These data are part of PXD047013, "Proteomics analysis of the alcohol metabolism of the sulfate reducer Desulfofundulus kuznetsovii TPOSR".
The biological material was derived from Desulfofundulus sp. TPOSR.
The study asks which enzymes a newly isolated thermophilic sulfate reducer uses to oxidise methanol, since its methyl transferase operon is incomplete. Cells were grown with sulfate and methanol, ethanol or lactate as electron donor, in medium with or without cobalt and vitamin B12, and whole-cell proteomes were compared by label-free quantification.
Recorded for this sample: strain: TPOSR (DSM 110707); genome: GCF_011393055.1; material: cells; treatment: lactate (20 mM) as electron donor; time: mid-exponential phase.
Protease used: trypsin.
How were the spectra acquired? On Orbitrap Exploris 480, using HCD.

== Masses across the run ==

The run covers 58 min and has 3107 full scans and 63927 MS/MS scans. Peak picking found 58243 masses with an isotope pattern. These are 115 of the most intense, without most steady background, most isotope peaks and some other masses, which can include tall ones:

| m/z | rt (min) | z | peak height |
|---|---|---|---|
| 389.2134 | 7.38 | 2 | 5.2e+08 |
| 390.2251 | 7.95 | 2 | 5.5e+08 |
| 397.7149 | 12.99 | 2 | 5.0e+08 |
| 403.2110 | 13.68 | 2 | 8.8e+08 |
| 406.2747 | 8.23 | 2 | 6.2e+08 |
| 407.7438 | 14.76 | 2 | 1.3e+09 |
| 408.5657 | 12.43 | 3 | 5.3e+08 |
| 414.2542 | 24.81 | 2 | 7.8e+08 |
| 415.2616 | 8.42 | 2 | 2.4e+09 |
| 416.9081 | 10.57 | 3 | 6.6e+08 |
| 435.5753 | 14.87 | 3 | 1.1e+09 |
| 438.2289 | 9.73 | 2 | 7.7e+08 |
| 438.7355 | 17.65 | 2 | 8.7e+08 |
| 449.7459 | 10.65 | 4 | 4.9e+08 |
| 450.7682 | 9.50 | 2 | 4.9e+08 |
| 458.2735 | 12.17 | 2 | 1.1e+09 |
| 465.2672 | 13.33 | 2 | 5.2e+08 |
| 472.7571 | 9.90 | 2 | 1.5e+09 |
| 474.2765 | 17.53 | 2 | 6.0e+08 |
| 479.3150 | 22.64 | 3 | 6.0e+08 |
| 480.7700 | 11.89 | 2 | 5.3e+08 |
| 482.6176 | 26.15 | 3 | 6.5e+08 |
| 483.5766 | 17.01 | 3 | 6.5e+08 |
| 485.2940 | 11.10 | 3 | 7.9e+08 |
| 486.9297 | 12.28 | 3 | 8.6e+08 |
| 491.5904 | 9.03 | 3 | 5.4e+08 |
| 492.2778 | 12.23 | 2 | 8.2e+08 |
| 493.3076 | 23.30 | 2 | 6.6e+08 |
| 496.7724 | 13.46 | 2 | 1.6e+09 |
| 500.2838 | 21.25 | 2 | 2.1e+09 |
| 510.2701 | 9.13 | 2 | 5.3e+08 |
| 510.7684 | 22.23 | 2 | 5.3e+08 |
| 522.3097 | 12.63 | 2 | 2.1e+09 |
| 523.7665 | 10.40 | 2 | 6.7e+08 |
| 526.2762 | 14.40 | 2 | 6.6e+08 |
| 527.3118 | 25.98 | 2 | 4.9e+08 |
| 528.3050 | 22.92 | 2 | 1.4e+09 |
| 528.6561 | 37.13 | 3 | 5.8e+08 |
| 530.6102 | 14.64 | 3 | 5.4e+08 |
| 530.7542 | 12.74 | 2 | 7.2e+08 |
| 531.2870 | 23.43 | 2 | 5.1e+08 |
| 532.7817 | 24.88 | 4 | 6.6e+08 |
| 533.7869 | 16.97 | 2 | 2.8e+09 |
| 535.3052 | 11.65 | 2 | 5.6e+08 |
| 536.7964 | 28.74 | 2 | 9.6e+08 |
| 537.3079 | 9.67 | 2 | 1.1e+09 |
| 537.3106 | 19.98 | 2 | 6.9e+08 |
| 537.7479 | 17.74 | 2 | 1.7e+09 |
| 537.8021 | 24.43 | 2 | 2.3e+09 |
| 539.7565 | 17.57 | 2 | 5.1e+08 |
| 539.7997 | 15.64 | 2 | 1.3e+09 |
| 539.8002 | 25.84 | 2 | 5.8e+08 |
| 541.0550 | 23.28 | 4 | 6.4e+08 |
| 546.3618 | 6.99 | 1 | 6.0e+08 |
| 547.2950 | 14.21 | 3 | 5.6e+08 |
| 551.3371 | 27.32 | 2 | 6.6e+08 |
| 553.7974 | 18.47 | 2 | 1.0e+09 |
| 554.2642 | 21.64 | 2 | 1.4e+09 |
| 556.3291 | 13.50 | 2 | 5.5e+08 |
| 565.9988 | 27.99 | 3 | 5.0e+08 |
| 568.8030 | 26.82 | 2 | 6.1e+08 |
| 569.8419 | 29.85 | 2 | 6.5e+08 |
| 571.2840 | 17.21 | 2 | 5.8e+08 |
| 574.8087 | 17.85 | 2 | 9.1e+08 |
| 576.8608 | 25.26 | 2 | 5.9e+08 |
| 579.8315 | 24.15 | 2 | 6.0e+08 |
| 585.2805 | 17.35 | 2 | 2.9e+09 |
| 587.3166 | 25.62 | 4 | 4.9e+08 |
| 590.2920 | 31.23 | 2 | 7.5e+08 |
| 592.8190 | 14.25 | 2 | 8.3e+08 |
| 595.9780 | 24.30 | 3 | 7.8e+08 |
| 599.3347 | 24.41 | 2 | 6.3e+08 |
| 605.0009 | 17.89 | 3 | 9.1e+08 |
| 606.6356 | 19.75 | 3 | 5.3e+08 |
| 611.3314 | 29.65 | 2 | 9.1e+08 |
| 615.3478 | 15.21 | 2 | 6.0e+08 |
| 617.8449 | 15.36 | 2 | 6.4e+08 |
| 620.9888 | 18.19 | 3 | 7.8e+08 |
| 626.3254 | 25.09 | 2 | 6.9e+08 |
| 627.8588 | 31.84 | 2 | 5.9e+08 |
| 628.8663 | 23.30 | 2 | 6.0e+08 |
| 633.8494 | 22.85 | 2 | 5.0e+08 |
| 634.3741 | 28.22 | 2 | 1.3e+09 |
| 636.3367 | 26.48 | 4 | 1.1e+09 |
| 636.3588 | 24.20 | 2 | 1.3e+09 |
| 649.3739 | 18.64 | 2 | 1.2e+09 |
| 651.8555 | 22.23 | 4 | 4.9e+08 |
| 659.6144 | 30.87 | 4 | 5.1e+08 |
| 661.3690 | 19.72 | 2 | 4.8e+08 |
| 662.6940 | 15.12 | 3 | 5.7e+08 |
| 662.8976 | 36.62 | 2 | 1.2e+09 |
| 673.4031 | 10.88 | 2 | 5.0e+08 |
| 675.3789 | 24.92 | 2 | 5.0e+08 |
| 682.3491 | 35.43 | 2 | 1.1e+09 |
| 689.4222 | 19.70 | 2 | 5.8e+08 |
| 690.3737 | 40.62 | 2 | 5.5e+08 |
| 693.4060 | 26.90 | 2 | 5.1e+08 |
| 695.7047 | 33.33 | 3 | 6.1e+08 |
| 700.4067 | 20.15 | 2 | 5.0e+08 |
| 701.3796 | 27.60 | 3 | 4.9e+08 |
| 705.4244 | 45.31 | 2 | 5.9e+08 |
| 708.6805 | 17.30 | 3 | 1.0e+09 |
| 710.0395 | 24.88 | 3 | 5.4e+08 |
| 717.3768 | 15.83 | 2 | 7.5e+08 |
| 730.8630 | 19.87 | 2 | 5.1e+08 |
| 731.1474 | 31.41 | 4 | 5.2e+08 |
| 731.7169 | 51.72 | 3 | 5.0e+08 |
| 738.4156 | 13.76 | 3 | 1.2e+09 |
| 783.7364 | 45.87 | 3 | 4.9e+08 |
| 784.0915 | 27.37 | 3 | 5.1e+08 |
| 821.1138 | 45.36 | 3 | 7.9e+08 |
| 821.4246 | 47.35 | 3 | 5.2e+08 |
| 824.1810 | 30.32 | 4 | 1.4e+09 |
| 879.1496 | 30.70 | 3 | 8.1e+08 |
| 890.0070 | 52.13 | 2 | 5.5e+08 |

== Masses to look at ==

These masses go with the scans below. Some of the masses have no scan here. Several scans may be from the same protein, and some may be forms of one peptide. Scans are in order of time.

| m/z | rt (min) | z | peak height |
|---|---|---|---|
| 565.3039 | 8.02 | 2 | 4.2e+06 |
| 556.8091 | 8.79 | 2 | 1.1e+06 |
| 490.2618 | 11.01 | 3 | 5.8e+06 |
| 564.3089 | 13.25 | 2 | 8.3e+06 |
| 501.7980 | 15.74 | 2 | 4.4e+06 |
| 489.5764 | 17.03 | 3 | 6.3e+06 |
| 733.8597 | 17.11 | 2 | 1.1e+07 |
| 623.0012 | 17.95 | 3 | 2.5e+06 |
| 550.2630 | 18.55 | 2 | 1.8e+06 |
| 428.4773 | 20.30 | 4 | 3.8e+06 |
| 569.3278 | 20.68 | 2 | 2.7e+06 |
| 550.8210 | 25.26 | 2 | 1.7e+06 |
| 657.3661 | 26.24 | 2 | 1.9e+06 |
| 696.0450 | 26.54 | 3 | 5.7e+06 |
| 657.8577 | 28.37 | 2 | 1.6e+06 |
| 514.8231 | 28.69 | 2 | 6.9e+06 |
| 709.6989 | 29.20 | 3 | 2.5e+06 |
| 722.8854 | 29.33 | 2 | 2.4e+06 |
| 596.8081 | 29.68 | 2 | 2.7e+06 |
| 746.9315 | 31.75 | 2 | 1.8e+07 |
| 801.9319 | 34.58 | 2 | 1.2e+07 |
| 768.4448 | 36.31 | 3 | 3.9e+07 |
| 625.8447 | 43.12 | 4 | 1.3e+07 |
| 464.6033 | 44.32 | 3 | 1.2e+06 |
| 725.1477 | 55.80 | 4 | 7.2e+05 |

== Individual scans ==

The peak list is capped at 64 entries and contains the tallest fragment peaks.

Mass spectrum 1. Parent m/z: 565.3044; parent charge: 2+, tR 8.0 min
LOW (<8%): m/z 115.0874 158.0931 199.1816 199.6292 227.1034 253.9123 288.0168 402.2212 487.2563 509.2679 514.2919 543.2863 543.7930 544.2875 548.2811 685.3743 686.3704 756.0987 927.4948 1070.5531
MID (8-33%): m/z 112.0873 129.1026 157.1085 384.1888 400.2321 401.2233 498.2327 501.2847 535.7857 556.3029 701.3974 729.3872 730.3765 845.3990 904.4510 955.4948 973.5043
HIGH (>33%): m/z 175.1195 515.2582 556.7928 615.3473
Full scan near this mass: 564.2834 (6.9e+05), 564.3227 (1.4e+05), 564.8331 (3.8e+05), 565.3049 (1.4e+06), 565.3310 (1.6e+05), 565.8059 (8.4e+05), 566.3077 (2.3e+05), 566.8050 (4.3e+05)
Putative IDs:
* RKDDTLPER [99%]
Fragment matches: 112.0873: immonium R-17 | 157.1085: y1-18 | 158.0931: y1-17 | 175.1195: y1 | 227.1034: internal PE | 384.1888: y3-17 | 400.2321: b3 | 487.2563: y8^2 | 498.2327: b4-17 | 514.2919: y4 | 515.2582: b4 | 556.3029: precursor-18^2 | 556.7928: precursor-17^2 | 615.3473: y5 | 701.3974: a6 | 729.3872: b6 | 730.3765: y6 | 845.3990: y7 | 927.4948: a8 | 955.4948: b8 | 973.5043: y8

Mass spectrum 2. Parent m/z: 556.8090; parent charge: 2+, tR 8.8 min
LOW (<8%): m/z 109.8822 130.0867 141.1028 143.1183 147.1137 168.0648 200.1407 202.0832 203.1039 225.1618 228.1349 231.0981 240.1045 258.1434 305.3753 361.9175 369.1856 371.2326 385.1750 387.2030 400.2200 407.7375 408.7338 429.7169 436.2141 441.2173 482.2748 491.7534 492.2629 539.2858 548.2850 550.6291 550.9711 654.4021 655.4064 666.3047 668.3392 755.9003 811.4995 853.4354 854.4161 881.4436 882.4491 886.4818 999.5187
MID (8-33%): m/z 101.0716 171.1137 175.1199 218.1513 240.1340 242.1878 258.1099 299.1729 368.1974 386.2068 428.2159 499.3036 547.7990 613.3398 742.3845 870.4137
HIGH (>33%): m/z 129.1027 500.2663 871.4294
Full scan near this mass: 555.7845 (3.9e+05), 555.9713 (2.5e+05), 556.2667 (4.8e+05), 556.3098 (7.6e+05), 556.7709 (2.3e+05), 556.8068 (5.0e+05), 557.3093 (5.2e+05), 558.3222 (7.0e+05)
Putative IDs:
* LKEENPQVR [99%]
Fragment matches: 101.0716: immonium Q | 175.1199: y1 | 225.1618: b2-17 | 242.1878: b2 | 371.2326: b3 | 436.2141: y7^2 | 482.2748: y4-17 | 491.7534: y8-17^2 | 499.3036: y4 | 500.2663: b4 | 547.7990: precursor-18^2 | 548.2850: precursor-17^2 | 613.3398: y5 | 742.3845: y6 | 854.4161: y7-17 | 871.4294: y7 | 999.5187: y8

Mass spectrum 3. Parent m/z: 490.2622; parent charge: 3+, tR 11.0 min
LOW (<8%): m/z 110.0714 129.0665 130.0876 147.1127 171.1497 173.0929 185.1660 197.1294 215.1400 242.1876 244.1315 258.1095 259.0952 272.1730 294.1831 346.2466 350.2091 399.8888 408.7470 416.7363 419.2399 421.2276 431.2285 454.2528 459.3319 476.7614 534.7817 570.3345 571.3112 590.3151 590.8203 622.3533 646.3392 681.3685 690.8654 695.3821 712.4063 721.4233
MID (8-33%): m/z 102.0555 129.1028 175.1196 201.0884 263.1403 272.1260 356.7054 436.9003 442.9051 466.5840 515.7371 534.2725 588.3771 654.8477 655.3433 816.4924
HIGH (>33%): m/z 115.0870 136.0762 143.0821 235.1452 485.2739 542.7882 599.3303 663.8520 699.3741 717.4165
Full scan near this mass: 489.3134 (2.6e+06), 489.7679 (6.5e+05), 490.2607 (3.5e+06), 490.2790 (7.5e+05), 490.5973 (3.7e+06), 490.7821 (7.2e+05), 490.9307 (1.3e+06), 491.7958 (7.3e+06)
Putative IDs:
* AAEIDRTHRFPR [90%]
Fragment matches: 102.0555: immonium E | 110.0714: immonium H | 115.0870: a2 | 143.0821: b2 | 173.0929: internal AE-28 | 175.1196: y1 | 201.0884: internal AE | 244.1315: a3 | 272.1260: b3 | 272.1730: y2 | 356.7054: y5^2 | 419.2399: y3 | 442.9051: y10^3 | 466.5840: y11^3 | 476.7614: y7-17^2 | 485.2739: y7^2 | 534.2725: y8-17^2 | 542.7882: y8^2 | 590.3151: b10-18^2 | 590.8203: y9-17^2 | 599.3303: y9^2 | 654.8477: y10-18^2 | 655.3433: y10-17^2 | 663.8520: y10^2 | 690.8654: y11-17^2 | 695.3821: y5-17 | 699.3741: y11^2 | 712.4063: y5

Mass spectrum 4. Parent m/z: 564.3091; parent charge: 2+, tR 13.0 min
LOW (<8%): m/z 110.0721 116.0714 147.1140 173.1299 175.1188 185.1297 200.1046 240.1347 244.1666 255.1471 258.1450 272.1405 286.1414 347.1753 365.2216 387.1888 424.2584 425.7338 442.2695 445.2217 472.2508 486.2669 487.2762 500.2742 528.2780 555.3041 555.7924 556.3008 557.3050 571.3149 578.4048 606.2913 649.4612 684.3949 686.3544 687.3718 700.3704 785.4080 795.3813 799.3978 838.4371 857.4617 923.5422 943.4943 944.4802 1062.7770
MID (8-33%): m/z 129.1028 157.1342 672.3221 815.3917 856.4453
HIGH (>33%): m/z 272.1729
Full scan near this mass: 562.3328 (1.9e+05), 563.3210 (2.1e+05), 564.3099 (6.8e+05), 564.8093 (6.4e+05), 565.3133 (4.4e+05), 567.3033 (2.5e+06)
Putative IDs:
* AIKEELGDPR [99%]
Fragment matches: 157.1342: a2 | 175.1188: y1 | 185.1297: b2 | 240.1347: internal KE-18 | 255.1471: y2-17 | 258.1450: internal KE | 272.1729: y2 | 286.1414: internal LGD | 387.1888: internal KEE | 424.2584: b4-18 | 442.2695: b4 | 472.2508: y8^2 | 500.2742: internal IKEE | 555.3041: precursor-18^2 | 555.7924: precursor-17^2 | 557.3050: y5 | 571.3149: b5 | 684.3949: b6 | 686.3544: y6 | 815.3917: y7 | 838.4371: b8-18 | 856.4453: b8 | 943.4943: y8

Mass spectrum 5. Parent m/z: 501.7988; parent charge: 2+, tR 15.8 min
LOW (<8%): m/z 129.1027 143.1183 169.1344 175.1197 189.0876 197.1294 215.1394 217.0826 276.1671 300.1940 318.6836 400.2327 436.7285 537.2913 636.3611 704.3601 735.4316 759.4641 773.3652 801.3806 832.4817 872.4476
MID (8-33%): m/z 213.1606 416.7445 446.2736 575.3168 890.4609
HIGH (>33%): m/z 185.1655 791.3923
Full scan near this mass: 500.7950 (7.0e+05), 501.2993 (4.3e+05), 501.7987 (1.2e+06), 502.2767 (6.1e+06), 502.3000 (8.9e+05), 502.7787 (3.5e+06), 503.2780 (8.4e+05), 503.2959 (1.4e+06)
Putative IDs:
* GIPVVHAPGR [90%]
Fragment matches: 143.1183: a2 | 175.1197: y1 | 318.6836: y6^2 | 400.2327: y4 | 416.7445: y8^2 | 537.2913: y5 | 636.3611: y6 | 735.4316: y7 | 832.4817: y8

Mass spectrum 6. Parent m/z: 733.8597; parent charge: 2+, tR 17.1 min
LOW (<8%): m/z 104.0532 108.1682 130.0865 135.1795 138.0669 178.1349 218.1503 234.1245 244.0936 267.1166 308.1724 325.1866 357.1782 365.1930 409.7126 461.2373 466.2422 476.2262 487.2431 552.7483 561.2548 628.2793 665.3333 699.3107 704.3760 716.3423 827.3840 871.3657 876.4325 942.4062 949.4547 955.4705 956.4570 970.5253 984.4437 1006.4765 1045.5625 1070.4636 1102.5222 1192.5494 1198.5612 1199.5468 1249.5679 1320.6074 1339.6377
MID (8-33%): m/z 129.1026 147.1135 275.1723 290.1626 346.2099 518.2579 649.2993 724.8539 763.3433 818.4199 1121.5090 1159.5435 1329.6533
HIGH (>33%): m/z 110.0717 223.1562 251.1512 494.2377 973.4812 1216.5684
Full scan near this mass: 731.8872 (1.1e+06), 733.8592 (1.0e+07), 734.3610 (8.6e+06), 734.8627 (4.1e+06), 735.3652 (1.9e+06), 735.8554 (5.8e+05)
Putative IDs:
* HLGGEPLNMGDAGAK [99%]
Fragment matches: 104.0532: immonium M | 110.0717: immonium H | 129.1026: y1-18 | 130.0865: y1-17 | 147.1135: y1 | 218.1503: y2 | 223.1562: a2 | 244.0936: internal GGE | 251.1512: b2 | 275.1723: y3 | 290.1626: b3-18 | 308.1724: b3 | 325.1866: internal PLN | 346.2099: y4 | 357.1782: internal LGGE | 365.1930: b4 | 409.7126: b8^2 | 461.2373: y5 | 466.2422: a5 | 476.2262: b5-18 | 487.2431: y10^2 | 494.2377: b5 | 518.2579: y6 | 552.7483: b11-17^2 | 561.2548: b11^2 | 628.2793: internal PLNMGD | 649.2993: y7 | 665.3333: y14^2 | 704.3760: b7 | 724.8539: precursor-18^2 | 763.3433: y8 | 818.4199: b8 | 876.4325: y9 | 949.4547: b9 | 955.4705: y10-18 | 956.4570: y10-17 | 973.4812: y10 | 1006.4765: b10 | 1102.5222: y11 | 1121.5090: b11 | 1159.5435: y12 | 1192.5494: b12 | 1198.5612: y13-18 | 1199.5468: y13-17 | 1216.5684: y13 | 1249.5679: b13 | 1320.6074: b14 | 1329.6533: y14

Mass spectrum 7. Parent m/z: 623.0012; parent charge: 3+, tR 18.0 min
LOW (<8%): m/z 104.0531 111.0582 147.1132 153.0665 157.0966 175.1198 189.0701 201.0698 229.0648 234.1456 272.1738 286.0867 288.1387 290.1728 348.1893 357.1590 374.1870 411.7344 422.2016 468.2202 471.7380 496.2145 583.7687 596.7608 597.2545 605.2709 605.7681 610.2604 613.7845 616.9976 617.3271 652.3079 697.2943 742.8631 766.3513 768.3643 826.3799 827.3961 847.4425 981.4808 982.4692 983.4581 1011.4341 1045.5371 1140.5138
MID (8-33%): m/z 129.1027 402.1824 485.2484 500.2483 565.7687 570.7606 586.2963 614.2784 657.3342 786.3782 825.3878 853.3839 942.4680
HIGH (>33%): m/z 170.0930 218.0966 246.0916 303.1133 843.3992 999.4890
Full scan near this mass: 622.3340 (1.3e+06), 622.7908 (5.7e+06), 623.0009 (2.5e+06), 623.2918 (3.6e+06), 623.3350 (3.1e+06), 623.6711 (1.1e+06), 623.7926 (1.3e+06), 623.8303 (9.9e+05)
Putative IDs:
* ILRPEFSSDKDFTRR [90%]
Fragment matches: 175.1198: y1 | 290.1728: y4^2 | 411.7344: y6^2 | 616.9976: precursor-18^3 | 617.3271: precursor-17^3 | 742.8631: y12^2 | 1045.5371: b9

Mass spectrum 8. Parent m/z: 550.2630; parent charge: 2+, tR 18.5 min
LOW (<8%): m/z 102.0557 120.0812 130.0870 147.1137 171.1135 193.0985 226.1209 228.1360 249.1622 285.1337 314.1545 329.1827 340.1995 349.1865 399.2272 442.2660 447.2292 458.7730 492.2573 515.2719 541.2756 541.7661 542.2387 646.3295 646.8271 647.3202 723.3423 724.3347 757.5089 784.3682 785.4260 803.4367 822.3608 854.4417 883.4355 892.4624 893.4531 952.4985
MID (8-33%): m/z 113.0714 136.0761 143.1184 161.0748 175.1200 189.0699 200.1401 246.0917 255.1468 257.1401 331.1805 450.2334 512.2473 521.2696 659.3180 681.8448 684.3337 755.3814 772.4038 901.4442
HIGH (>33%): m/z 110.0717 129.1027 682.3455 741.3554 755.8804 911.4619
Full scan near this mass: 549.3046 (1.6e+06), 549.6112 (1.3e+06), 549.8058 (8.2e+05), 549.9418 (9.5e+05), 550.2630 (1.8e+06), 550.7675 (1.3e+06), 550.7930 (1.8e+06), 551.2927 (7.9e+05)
Putative IDs:
* GMGLGYATSSR [90%]
Fragment matches: 136.0761: immonium Y | 143.1184: internal GL-28 | 161.0748: a2 | 171.1135: internal GL | 175.1200: y1 | 189.0699: b2 | 228.1360: internal GLG | 246.0917: b3 | 349.1865: y3 | 447.2292: y9-18^2 | 450.2334: y4 | 521.2696: y5 | 684.3337: y6 | 723.3423: y7-18 | 724.3347: y7-17 | 741.3554: y7 | 854.4417: y8 | 893.4531: y9-18 | 911.4619: y9

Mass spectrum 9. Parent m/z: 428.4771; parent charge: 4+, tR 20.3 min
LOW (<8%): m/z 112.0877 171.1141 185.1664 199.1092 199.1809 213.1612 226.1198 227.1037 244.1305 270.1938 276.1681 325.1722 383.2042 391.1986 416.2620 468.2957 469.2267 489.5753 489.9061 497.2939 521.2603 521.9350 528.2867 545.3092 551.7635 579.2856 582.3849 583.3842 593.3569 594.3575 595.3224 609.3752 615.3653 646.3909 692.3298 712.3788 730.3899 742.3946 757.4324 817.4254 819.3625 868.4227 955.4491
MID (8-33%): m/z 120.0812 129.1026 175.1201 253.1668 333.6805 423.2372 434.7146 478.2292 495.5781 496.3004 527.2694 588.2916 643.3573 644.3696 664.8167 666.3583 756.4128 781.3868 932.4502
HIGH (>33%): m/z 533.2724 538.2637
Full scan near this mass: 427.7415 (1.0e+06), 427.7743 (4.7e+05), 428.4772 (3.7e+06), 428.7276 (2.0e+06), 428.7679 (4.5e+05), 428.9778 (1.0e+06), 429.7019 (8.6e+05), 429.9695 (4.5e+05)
Against scan 7, this peptide measures about 156.10 Da lighter. The peaks in common include that scan's y1. Moved by the same mass, divided by the ion's charge: that scan's y6^2 to 333.6805 (y5^2 here), y12^2 to 664.8167 (y11^2 here).
Putative IDs:
* ILRPEFSSDKDFTR [99%]
Fragment matches: 112.0877: immonium R-17 | 120.0812: immonium F | 175.1201: y1 | 199.1092: internal PE-28 | 199.1809: a2 | 227.1037: internal PE | 244.1305: internal DK | 270.1938: internal LR | 276.1681: y2 | 325.1722: y5-17^2 | 333.6805: y5^2 | 383.2042: internal RPE | 391.1986: y6^2 | 423.2372: y3 | 434.7146: y7^2 | 469.2267: y8-18^2 | 478.2292: y8^2 | 495.5781: y12^3 | 533.2724: y13^3 | 538.2637: y4 | 551.7635: y9^2 | 609.3752: b5 | 664.8167: y11^2 | 666.3583: y5 | 781.3868: y6 | 868.4227: y7 | 955.4491: y8

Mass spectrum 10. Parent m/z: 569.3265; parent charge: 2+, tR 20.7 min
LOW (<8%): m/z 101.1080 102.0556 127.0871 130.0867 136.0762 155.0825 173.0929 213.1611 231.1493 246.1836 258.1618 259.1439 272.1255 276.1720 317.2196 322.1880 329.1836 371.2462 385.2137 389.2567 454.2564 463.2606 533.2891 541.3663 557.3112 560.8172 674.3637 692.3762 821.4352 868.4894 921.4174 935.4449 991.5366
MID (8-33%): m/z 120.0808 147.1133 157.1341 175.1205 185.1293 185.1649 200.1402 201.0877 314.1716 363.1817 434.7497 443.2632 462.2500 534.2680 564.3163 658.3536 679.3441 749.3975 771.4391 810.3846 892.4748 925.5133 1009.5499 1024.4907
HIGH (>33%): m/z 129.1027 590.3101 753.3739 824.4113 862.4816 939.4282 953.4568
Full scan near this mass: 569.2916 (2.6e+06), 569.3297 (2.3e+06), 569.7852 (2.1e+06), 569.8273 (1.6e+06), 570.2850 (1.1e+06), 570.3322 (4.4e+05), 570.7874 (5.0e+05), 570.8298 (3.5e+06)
Putative IDs:
* KFIGGNGFAVK [80%]
* KFLGGNGFAVK [15%]
Fragment matches under the best match: 101.1080: a1 | 120.0808: immonium F | 129.1027: y1-18 | 130.0867: y1-17 | 147.1133: y1 | 246.1836: y2 | 258.1618: b2-18 | 259.1439: b2-17 | 276.1720: b2 | 317.2196: y3 | 371.2462: b3-18 | 389.2567: b3 | 560.8172: precursor-17^2 | 674.3637: b7 | 692.3762: y7 | 749.3975: y8 | 821.4352: b8 | 862.4816: y9 | 892.4748: b9 | 991.5366: b10 | 1009.5499: y10

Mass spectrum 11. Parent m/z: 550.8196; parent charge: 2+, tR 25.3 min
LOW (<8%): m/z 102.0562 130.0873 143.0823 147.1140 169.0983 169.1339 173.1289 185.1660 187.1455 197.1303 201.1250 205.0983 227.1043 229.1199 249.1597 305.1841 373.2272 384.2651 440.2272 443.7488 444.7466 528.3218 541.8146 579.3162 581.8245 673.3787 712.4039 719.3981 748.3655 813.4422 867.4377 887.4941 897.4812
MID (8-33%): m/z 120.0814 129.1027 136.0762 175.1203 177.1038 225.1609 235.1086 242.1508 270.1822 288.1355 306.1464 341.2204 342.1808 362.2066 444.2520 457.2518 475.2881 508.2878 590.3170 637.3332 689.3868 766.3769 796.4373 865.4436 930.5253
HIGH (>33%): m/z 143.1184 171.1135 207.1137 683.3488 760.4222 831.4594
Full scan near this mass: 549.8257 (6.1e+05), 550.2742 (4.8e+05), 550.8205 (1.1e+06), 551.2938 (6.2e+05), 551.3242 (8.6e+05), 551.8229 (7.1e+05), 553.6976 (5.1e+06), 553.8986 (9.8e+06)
Putative IDs:
* GLVAAVDLGGTK [99%]
Fragment matches: 129.1027: y1-18 | 130.0873: y1-17 | 143.0823: internal AA | 143.1184: a2 | 147.1140: y1 | 171.1135: b2 | 201.1250: internal DL-28 | 229.1199: internal DL | 242.1508: internal VAA | 270.1822: b3 | 305.1841: y3 | 341.2204: b4 | 362.2066: y4 | 457.2518: y10-17^2 | 475.2881: y5 | 541.8146: precursor-18^2 | 590.3170: y6 | 689.3868: y7 | 760.4222: y8 | 813.4422: y9-18 | 831.4594: y9 | 930.5253: y10

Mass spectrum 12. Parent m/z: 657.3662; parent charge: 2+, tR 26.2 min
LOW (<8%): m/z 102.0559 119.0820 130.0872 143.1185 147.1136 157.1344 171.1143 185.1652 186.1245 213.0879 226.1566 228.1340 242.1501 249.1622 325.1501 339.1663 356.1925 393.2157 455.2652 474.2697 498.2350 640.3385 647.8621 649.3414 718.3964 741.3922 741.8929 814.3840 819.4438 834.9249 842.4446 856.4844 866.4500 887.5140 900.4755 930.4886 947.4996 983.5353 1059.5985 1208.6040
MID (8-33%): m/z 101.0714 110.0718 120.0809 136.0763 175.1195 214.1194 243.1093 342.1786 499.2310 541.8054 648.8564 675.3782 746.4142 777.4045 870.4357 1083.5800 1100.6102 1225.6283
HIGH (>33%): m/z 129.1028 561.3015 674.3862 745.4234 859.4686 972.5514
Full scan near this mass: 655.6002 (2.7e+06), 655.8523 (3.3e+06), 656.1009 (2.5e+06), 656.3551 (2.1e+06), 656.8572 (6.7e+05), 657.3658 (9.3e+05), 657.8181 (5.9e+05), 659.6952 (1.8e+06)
Putative IDs:
* VNQLNALSEAVR [99%]
Fragment matches: 101.0714: immonium Q | 102.0559: immonium E | 143.1185: internal AV-28 | 171.1143: internal AV | 175.1195: y1 | 186.1245: a2 | 214.1194: b2 | 228.1340: internal LN | 242.1501: internal QL | 243.1093: internal NQ | 325.1501: b3-17 | 342.1786: b3 | 356.1925: internal NQL | 455.2652: b4 | 474.2697: y4 | 541.8054: y10-18^2 | 561.3015: y5 | 640.3385: b6 | 648.8564: precursor-17^2 | 674.3862: y6 | 745.4234: y7 | 842.4446: y8-17 | 859.4686: y8 | 972.5514: y9 | 1083.5800: y10-17 | 1100.6102: y10

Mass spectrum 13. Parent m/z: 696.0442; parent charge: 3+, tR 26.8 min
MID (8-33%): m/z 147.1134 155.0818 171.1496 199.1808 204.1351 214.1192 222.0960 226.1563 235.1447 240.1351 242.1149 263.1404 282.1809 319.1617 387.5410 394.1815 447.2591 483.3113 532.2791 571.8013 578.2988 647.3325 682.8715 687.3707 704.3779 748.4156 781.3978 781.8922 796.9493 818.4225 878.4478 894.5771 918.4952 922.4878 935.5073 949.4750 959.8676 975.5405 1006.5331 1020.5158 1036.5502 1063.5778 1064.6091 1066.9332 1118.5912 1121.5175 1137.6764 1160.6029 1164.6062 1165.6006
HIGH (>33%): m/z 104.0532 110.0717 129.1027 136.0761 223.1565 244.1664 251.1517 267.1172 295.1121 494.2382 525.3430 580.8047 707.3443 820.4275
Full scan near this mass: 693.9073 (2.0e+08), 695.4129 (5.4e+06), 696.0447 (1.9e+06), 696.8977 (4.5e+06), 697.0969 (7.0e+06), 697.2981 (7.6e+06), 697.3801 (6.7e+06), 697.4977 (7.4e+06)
Against scan 6, the neutral mass is about 619.41 Da heavier. Shared peaks include scan 6's b2, b5, b7, b8, b9, b11 and y1. Shifted by that mass, divided by the ion's charge: that scan's y3 to 894.5771 (y9 here), y6 to 1137.6764 (y12 here), y10^2 to 796.9493 (y16^2 here).
Putative IDs:
* HLGGEPLNMGDAGAKIPALPK [99%]
Fragment matches: 104.0532: immonium M | 110.0717: immonium H | 129.1027: y1-18 | 147.1134: y1 | 223.1565: a2 | 226.1563: y2-18 | 244.1664: y2 | 251.1517: b2 | 282.1809: internal IPA | 483.3113: y10^2 | 494.2382: b5 | 525.3430: y5 | 682.8715: y14-18^2 | 704.3779: b7 | 748.4156: y15^2 | 781.3978: b16^2 | 796.9493: y16^2 | 818.4225: b8 | 894.5771: y9 | 918.4952: y19^2 | 949.4750: b9 | 1121.5175: b11 | 1137.6764: y12

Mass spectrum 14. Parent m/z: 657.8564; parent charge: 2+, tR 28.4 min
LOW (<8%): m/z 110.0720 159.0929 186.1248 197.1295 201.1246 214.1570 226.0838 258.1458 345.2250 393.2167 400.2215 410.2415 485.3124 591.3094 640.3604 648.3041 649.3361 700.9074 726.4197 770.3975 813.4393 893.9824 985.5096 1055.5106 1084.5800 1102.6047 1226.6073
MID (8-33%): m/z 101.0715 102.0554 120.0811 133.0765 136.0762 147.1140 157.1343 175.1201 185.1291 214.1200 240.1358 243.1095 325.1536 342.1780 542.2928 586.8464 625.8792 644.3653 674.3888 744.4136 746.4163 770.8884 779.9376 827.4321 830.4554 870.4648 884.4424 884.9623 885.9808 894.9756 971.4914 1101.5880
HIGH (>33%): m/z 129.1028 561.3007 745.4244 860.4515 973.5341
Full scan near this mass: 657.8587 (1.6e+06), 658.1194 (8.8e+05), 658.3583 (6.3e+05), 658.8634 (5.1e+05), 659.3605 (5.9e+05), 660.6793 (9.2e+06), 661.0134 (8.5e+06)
Compared with scan 12, the neutral mass is about 0.98 Da heavier. Recurring here: that scan's b2, b3, y1, y5, y6 and y7. Shifted by that mass: scan 12's y8 to 860.4515, y9 to 973.5341, y10 to 1101.5880.
Putative IDs:
* VNQLN[+0.9840]ALSEAVR [99%]
Fragment matches: 101.0715: immonium Q | 102.0554: immonium E | 157.1343: internal AL-28 | 175.1201: y1 | 185.1291: internal AL | 186.1248: a2 | 201.1246: internal LS | 214.1200: b2 | 243.1095: internal NQ | 325.1536: b3-17 | 342.1780: b3 | 345.2250: y3 | 542.2928: y10-18^2 | 561.3007: y5 | 649.3361: precursor-17^2 | 674.3888: y6 | 745.4244: y7 | 860.4515: y8 | 973.5341: y9 | 1084.5800: y10-17 | 1101.5880: y10

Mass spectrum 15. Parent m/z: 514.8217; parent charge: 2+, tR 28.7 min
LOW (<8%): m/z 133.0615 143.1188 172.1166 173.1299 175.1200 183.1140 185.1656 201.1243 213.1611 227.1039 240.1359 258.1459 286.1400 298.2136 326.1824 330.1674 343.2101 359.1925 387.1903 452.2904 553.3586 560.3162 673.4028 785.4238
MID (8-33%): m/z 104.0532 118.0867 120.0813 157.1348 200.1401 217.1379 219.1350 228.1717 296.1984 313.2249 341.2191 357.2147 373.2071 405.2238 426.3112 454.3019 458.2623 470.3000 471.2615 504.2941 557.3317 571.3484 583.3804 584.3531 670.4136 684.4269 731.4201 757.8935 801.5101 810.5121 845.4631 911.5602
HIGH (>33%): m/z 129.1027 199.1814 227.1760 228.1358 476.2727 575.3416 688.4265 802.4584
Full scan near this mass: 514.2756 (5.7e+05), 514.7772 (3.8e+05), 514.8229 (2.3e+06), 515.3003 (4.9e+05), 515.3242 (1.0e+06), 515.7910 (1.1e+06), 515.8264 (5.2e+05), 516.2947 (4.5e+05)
Putative IDs:
* LIAFIQPAR [85%]
Fragment matches: 120.0813: immonium F | 175.1200: y1 | 199.1814: a2 | 227.1760: b2 | 298.2136: b3 | 326.1824: y3-17 | 343.2101: y3 | 584.3531: y5 | 731.4201: y6 | 802.4584: y7

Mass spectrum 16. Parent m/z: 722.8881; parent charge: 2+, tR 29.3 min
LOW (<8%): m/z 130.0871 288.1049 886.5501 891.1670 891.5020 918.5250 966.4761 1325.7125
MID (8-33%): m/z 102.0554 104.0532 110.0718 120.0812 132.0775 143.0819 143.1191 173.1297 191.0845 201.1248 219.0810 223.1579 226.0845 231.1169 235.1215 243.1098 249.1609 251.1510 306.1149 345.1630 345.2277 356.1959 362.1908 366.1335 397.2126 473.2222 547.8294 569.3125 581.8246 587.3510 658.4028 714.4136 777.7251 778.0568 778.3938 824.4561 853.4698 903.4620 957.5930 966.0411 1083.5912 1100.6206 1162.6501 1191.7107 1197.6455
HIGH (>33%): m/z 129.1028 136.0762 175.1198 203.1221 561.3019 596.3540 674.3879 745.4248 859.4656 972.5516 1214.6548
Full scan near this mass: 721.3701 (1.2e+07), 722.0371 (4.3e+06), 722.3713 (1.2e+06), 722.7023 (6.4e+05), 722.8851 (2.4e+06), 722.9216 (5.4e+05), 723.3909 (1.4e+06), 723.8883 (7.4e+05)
Against scan 12, this peptide measures about 131.04 Da heavier. The peaks in common include that scan's y1, y5, y6, y7, y8, y9 and y10. Shifted by that mass: scan 12's b2 to 345.1630 (b3 here), b3 to 473.2222 (b4 here).
Putative IDs:
* MVNQLNALSEAVR [99%]
Fragment matches: 102.0554: immonium E | 104.0532: immonium M | 173.1297: internal LS-28 | 175.1198: y1 | 201.1248: internal LS | 203.1221: a2 | 231.1169: b2 | 243.1098: internal NQ | 345.1630: b3 | 345.2277: y3 | 356.1959: internal NQL | 473.2222: b4 | 561.3019: y5 | 674.3879: y6 | 745.4248: y7 | 859.4656: y8 | 972.5516: y9 | 1083.5912: y10-17 | 1100.6206: y10 | 1214.6548: y11

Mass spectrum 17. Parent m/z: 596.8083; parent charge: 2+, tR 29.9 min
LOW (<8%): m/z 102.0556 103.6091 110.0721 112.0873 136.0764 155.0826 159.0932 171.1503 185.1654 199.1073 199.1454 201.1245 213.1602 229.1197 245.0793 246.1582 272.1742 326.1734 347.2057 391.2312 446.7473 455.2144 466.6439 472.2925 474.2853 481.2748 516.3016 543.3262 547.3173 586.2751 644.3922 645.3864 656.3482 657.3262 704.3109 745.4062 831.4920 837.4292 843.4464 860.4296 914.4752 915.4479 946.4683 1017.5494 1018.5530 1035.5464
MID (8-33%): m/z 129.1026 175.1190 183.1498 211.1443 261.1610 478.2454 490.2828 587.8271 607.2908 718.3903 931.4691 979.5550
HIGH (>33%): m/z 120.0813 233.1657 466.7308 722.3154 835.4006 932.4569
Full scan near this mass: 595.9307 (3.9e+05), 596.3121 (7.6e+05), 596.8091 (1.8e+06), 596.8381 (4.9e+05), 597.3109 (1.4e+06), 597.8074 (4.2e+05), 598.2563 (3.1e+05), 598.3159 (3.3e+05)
Putative IDs:
* FIPLDEMATR [99%]
Fragment matches: 102.0556: immonium E | 112.0873: immonium R-17 | 120.0813: immonium F | 175.1190: y1 | 183.1498: internal IP-28 | 201.1245: internal LD-28 | 211.1443: internal IP | 229.1197: internal LD | 233.1657: a2 | 245.0793: internal DE | 261.1610: b2 | 326.1734: internal PLD | 347.2057: y3 | 455.2144: internal PLDE | 466.7308: y8^2 | 478.2454: y4 | 607.2908: y5 | 704.3109: y6-18 | 722.3154: y6 | 835.4006: y7 | 932.4569: y8

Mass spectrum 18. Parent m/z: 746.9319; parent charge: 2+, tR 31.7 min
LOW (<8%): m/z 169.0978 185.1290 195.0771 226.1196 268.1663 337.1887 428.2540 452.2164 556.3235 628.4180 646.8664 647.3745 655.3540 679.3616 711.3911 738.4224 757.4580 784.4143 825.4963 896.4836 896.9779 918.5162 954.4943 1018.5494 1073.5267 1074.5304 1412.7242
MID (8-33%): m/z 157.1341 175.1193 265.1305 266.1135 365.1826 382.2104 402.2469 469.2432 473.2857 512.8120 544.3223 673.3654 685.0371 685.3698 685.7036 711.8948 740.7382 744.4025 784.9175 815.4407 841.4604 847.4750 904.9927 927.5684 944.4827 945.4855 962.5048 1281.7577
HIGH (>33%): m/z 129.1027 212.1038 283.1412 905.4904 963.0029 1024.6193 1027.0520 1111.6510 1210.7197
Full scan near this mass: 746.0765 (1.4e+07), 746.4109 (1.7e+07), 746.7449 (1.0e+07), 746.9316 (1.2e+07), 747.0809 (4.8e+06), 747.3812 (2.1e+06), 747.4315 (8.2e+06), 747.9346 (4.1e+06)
Putative IDs:
* NPAVSPGLE[+14.0157]QVVLR [75%]
* NPAVSPGLEQVVLR[+14.0157] [5%]
Fragment matches under the best match: 175.1193: y1 | 195.0771: b2-17 | 212.1038: b2 | 265.1305: b3-18 | 266.1135: b3-17 | 268.1663: internal PAV | 283.1412: b3 | 365.1826: b4-17 | 382.2104: b4 | 452.2164: b5-17 | 469.2432: b5 | 512.8120: y9^2 | 556.3235: y10^2 | 738.4224: precursor-17^2 | 757.4580: y6 | 927.5684: y8 | 1024.6193: y9 | 1111.6510: y10 | 1210.7197: y11 | 1281.7577: y12

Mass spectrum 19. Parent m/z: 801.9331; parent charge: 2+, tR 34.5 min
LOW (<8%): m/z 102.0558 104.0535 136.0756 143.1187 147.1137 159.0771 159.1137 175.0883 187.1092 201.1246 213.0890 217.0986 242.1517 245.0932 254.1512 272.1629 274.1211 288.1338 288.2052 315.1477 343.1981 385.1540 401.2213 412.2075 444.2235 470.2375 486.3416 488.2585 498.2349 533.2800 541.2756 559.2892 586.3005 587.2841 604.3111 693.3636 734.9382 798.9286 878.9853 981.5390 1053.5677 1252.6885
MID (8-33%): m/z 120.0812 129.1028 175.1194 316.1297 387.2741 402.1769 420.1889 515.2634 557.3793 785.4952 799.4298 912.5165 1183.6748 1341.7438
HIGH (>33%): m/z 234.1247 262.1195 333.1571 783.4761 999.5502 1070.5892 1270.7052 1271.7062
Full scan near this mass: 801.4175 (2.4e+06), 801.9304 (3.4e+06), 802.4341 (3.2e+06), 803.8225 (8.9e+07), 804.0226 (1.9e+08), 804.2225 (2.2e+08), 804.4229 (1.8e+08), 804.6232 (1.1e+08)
Putative IDs:
* NFASLASEPEAVVLR [99%]
Fragment matches: 102.0558: immonium E | 120.0812: immonium F | 159.0771: internal AS | 175.1194: y1 | 201.1246: internal SL | 234.1247: a2 | 245.0932: b2-17 | 254.1512: internal ASL-18 | 262.1195: b2 | 272.1629: internal ASL | 288.2052: y2 | 315.1477: b3-18 | 316.1297: b3-17 | 333.1571: b3 | 343.1981: internal ASLA | 387.2741: y3 | 402.1769: b4-18 | 420.1889: b4 | 486.3416: y4 | 515.2634: b5-18 | 557.3793: y5 | 586.3005: b6-18 | 587.2841: b6-17 | 604.3111: b6 | 783.4761: y7 | 912.5165: y8 | 981.5390: y9-18 | 999.5502: y9 | 1053.5677: y10-17 | 1070.5892: y10 | 1183.6748: y11 | 1252.6885: y12-18 | 1270.7052: y12 | 1271.7062: y12 isotope | 1341.7438: y13

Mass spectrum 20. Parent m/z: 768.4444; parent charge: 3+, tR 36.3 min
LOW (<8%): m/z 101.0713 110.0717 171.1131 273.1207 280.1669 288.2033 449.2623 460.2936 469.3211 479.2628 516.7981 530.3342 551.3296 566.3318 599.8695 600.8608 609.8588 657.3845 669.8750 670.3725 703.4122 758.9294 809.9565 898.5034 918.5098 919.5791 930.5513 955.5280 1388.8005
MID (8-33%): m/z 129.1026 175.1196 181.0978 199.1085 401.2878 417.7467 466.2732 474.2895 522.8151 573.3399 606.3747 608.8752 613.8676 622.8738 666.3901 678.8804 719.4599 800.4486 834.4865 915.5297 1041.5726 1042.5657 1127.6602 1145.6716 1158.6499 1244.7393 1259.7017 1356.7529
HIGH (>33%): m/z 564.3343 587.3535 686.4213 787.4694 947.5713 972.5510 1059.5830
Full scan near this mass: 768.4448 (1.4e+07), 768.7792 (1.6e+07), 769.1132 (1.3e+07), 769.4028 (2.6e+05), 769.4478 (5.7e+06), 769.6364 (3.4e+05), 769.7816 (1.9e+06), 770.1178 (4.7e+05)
Putative IDs: not identified

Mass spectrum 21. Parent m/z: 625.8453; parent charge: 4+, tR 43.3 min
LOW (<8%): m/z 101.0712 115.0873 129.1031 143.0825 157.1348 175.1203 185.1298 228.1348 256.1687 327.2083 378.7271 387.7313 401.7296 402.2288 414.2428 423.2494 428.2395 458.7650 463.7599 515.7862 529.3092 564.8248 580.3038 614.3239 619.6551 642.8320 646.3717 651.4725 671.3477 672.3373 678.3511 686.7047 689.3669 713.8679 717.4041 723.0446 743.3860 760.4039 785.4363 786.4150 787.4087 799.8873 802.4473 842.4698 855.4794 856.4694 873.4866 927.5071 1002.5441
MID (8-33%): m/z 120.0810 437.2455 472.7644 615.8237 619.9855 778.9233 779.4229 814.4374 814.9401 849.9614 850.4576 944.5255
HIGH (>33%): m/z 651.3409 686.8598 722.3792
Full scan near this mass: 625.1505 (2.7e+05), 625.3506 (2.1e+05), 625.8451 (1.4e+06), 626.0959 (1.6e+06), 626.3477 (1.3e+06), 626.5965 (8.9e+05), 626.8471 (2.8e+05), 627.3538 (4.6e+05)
Putative IDs:
* E[+14.0157]AILASNTSALSISALAAATSRPE[+14.0157]K [20%]
* E[+14.0157]AILASNTSALSISALAAATSR[+14.0157]PEK [15%]
Fragment matches under the best match: 129.1031: y1-18 | 401.7296: y7^2 | 402.2288: y7^2 isotope | 428.2395: y8-18^2 | 437.2455: y8^2 | 463.7599: y9-18^2 | 472.7644: y9^2 | 529.3092: y10^2 | 564.8248: y11^2 | 802.4473: y7 | 814.4374: b8 | 855.4794: y8-18 | 856.4694: y8-17 | 873.4866: y8 | 927.5071: y9-17 | 944.5255: y9

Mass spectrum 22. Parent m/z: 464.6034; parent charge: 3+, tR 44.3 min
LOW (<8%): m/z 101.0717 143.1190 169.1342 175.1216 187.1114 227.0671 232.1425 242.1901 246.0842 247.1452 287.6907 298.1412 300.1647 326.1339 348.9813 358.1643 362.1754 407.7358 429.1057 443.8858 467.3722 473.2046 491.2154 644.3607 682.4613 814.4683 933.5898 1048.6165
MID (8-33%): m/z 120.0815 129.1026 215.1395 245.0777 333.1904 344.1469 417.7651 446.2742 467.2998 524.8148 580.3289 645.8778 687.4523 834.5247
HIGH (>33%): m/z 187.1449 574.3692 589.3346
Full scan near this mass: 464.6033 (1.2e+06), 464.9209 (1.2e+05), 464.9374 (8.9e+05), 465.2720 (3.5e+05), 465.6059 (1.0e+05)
Putative IDs:
* TLEDVFLKLTGR [99%]
Fragment matches: 120.0815: immonium F | 175.1216: y1 | 187.1449: a2 | 215.1395: b2 | 227.0671: internal ED-18 | 232.1425: y2 | 245.0777: internal ED | 247.1452: internal VF | 287.6907: y5^2 | 326.1339: internal EDV-18 | 333.1904: y3 | 344.1469: internal EDV | 358.1643: internal LED | 362.1754: internal DVF | 417.7651: y7^2 | 446.2742: y4 | 467.2998: y8^2 | 491.2154: internal EDVF | 524.8148: y9^2 | 574.3692: y5 | 580.3289: y10-18^2 | 589.3346: y10^2 | 645.8778: y11^2 | 687.4523: y6 | 834.5247: y7 | 933.5898: y8 | 1048.6165: y9

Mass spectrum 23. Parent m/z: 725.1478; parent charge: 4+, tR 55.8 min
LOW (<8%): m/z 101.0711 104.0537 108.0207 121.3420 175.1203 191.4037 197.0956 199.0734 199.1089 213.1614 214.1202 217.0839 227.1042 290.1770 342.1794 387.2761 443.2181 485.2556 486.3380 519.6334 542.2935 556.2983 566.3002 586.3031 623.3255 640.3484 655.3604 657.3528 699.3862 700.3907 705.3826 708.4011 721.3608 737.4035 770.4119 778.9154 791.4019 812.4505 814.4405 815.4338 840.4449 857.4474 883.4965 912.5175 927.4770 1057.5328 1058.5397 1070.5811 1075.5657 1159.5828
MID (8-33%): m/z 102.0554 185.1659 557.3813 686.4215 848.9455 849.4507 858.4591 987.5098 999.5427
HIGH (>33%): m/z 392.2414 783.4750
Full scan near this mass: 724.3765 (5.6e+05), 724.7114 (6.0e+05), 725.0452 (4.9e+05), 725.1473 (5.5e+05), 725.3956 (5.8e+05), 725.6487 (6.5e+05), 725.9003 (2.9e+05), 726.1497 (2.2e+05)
Compared with scan 19, the neutral mass is about 1294.71 Da heavier. Shared peaks include that scan's y1, y3, y4, y5, y7, y8, y9 and y10.
Putative IDs:
* VNQLNALSEAVRNFASLASEPEAVVLR [99%]
Fragment matches: 101.0711: immonium Q | 102.0554: immonium E | 175.1203: y1 | 185.1659: internal VL-28 | 197.0956: b2-17 | 199.0734: internal SE-18 | 199.1089: internal EP-28 | 213.1614: internal VL | 214.1202: b2 | 217.0839: internal SE | 227.1042: internal EP | 342.1794: b3 | 387.2761: y3 | 392.2414: y7^2 | 486.3380: y4 | 557.3813: y5 | 623.3255: b6-17 | 640.3484: b6 | 686.4215: y6 | 705.3826: b13^2 | 770.4119: b14-17^2 | 778.9154: b14^2 | 783.4750: y7 | 814.4405: b15^2 | 840.4449: b8 | 848.9455: b16-18^2 | 849.4507: b16-17^2 | 912.5175: y8 | 999.5427: y9 | 1070.5811: y10

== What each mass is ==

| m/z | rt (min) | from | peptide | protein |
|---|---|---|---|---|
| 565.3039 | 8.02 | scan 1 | RKDDTLPER | Aldehyde ferredoxin oxidoreductase (A0A6N7ILA7) |
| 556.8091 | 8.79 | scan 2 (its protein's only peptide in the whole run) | LKEENPQVR | Methanogenic corrinoid protein MtbC1 (A0A1M6HVG3) (rests on one peptide) |
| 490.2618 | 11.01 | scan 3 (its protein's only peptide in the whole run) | AAEIDRTHRFPR | Acyl-CoA dehydrogenase (A0A6N7IPM1) (rests on one peptide) |
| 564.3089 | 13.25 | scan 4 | AIKEELGDPR | Aldehyde ferredoxin oxidoreductase (A0A6N7ILA7) |
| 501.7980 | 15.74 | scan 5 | GIPVVHAPGR | D-3-phosphoglycerate dehydrogenase (A0A1M6G6Z9) |
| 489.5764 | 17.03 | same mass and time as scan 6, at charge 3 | HLGGEPLNMGDAGAK | DUF3786 domain-containing protein (A0A1M6DKE7) |
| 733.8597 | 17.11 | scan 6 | HLGGEPLNMGDAGAK | DUF3786 domain-containing protein (A0A1M6DKE7) |
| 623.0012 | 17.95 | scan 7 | ILRPEFSSDKDFTRR | non-specific serine/threonine protein kinase (A0A1M6BP58) |
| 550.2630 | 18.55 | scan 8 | GMGLGYATSSR | Aldehyde ferredoxin oxidoreductase (A0A6N7ILA7) |
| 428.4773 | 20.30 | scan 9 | ILRPEFSSDKDFTR | non-specific serine/threonine protein kinase (A0A1M6BP58) |
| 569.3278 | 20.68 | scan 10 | KFIGGNGFAVK (I or L uncertain) | Aldehyde ferredoxin oxidoreductase (A0A6N7ILA7) |
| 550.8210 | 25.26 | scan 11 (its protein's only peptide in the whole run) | GLVAAVDLGGTK | Glucokinase (A0A1M6C3P7) (rests on one peptide) |
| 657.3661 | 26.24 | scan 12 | VNQLNALSEAVR | DUF3786 domain-containing protein (A0A1M6DKE7) |
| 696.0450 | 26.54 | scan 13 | HLGGEPLNMGDAGAKIPALPK | DUF3786 domain-containing protein (A0A1M6DKE7) |
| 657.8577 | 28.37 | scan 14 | VNQLN[+0.9840]ALSEAVR | DUF3786 domain-containing protein (A0A1M6DKE7) |
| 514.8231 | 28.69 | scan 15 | LIAFIQPAR | DUF3786 domain-containing protein (A0A1M6DKE7) |
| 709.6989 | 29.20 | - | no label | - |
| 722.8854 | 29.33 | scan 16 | MVNQLNALSEAVR | DUF3786 domain-containing protein (A0A1M6DKE7) |
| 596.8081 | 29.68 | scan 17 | FIPLDEMATR | non-specific serine/threonine protein kinase (A0A1M6BP58) |
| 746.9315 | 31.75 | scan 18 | NPAVSPGLE[+14.0157]QVVLR (uncertain) | non-specific serine/threonine protein kinase (A0A1M6BP58), if the peptide is right |
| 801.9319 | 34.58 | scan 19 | NFASLASEPEAVVLR | DUF3786 domain-containing protein (A0A1M6DKE7) |
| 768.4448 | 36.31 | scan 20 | no label | - |
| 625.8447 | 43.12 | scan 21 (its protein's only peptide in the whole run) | E[+14.0157]AILASNTSALSISALAAATSRPE[+14.0157]K (only a guess) | 3-hydroxybutyryl-CoA dehydrogenase (A0A1M6CHG4), if the peptide is right (rests on one peptide) |
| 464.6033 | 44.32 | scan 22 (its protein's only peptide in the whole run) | TLEDVFLKLTGR | Lipooligosaccharide transport system ATP-binding protein (A0A1M6HMP5) (rests on one peptide) |
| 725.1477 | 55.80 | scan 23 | VNQLNALSEAVRNFASLASEPEAVVLR | DUF3786 domain-containing protein (A0A1M6DKE7) |

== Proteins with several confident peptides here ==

- Scans 1, 4, 8 and 10: 4 peptides of Aldehyde ferredoxin oxidoreductase (GFC01_00380, A0A6N7ILA7, Desulfofundulus thermobenzoicus). These scans cover residues 32-42, 150-159, 441-451 and 551-559 of its 612 residues.
- Scans 6, 12, 13, 14, 15, 16, 19 and 23: 7 peptides of DUF3786 domain-containing protein (SAMN02745219_00942, A0A1M6DKE7, Desulfofundulus thermosubterraneus). These scans cover residues 1-28, 131-151 and 197-205 of its 215 residues.
- Scans 7, 9 and 17: 3 peptides of non-specific serine/threonine protein kinase (SAMN02745219_00459, A0A1M6BP58, Desulfofundulus thermosubterraneus). These scans cover residues 40-54 and 280-289 of its 626 residues. Scan 18 may belong here too.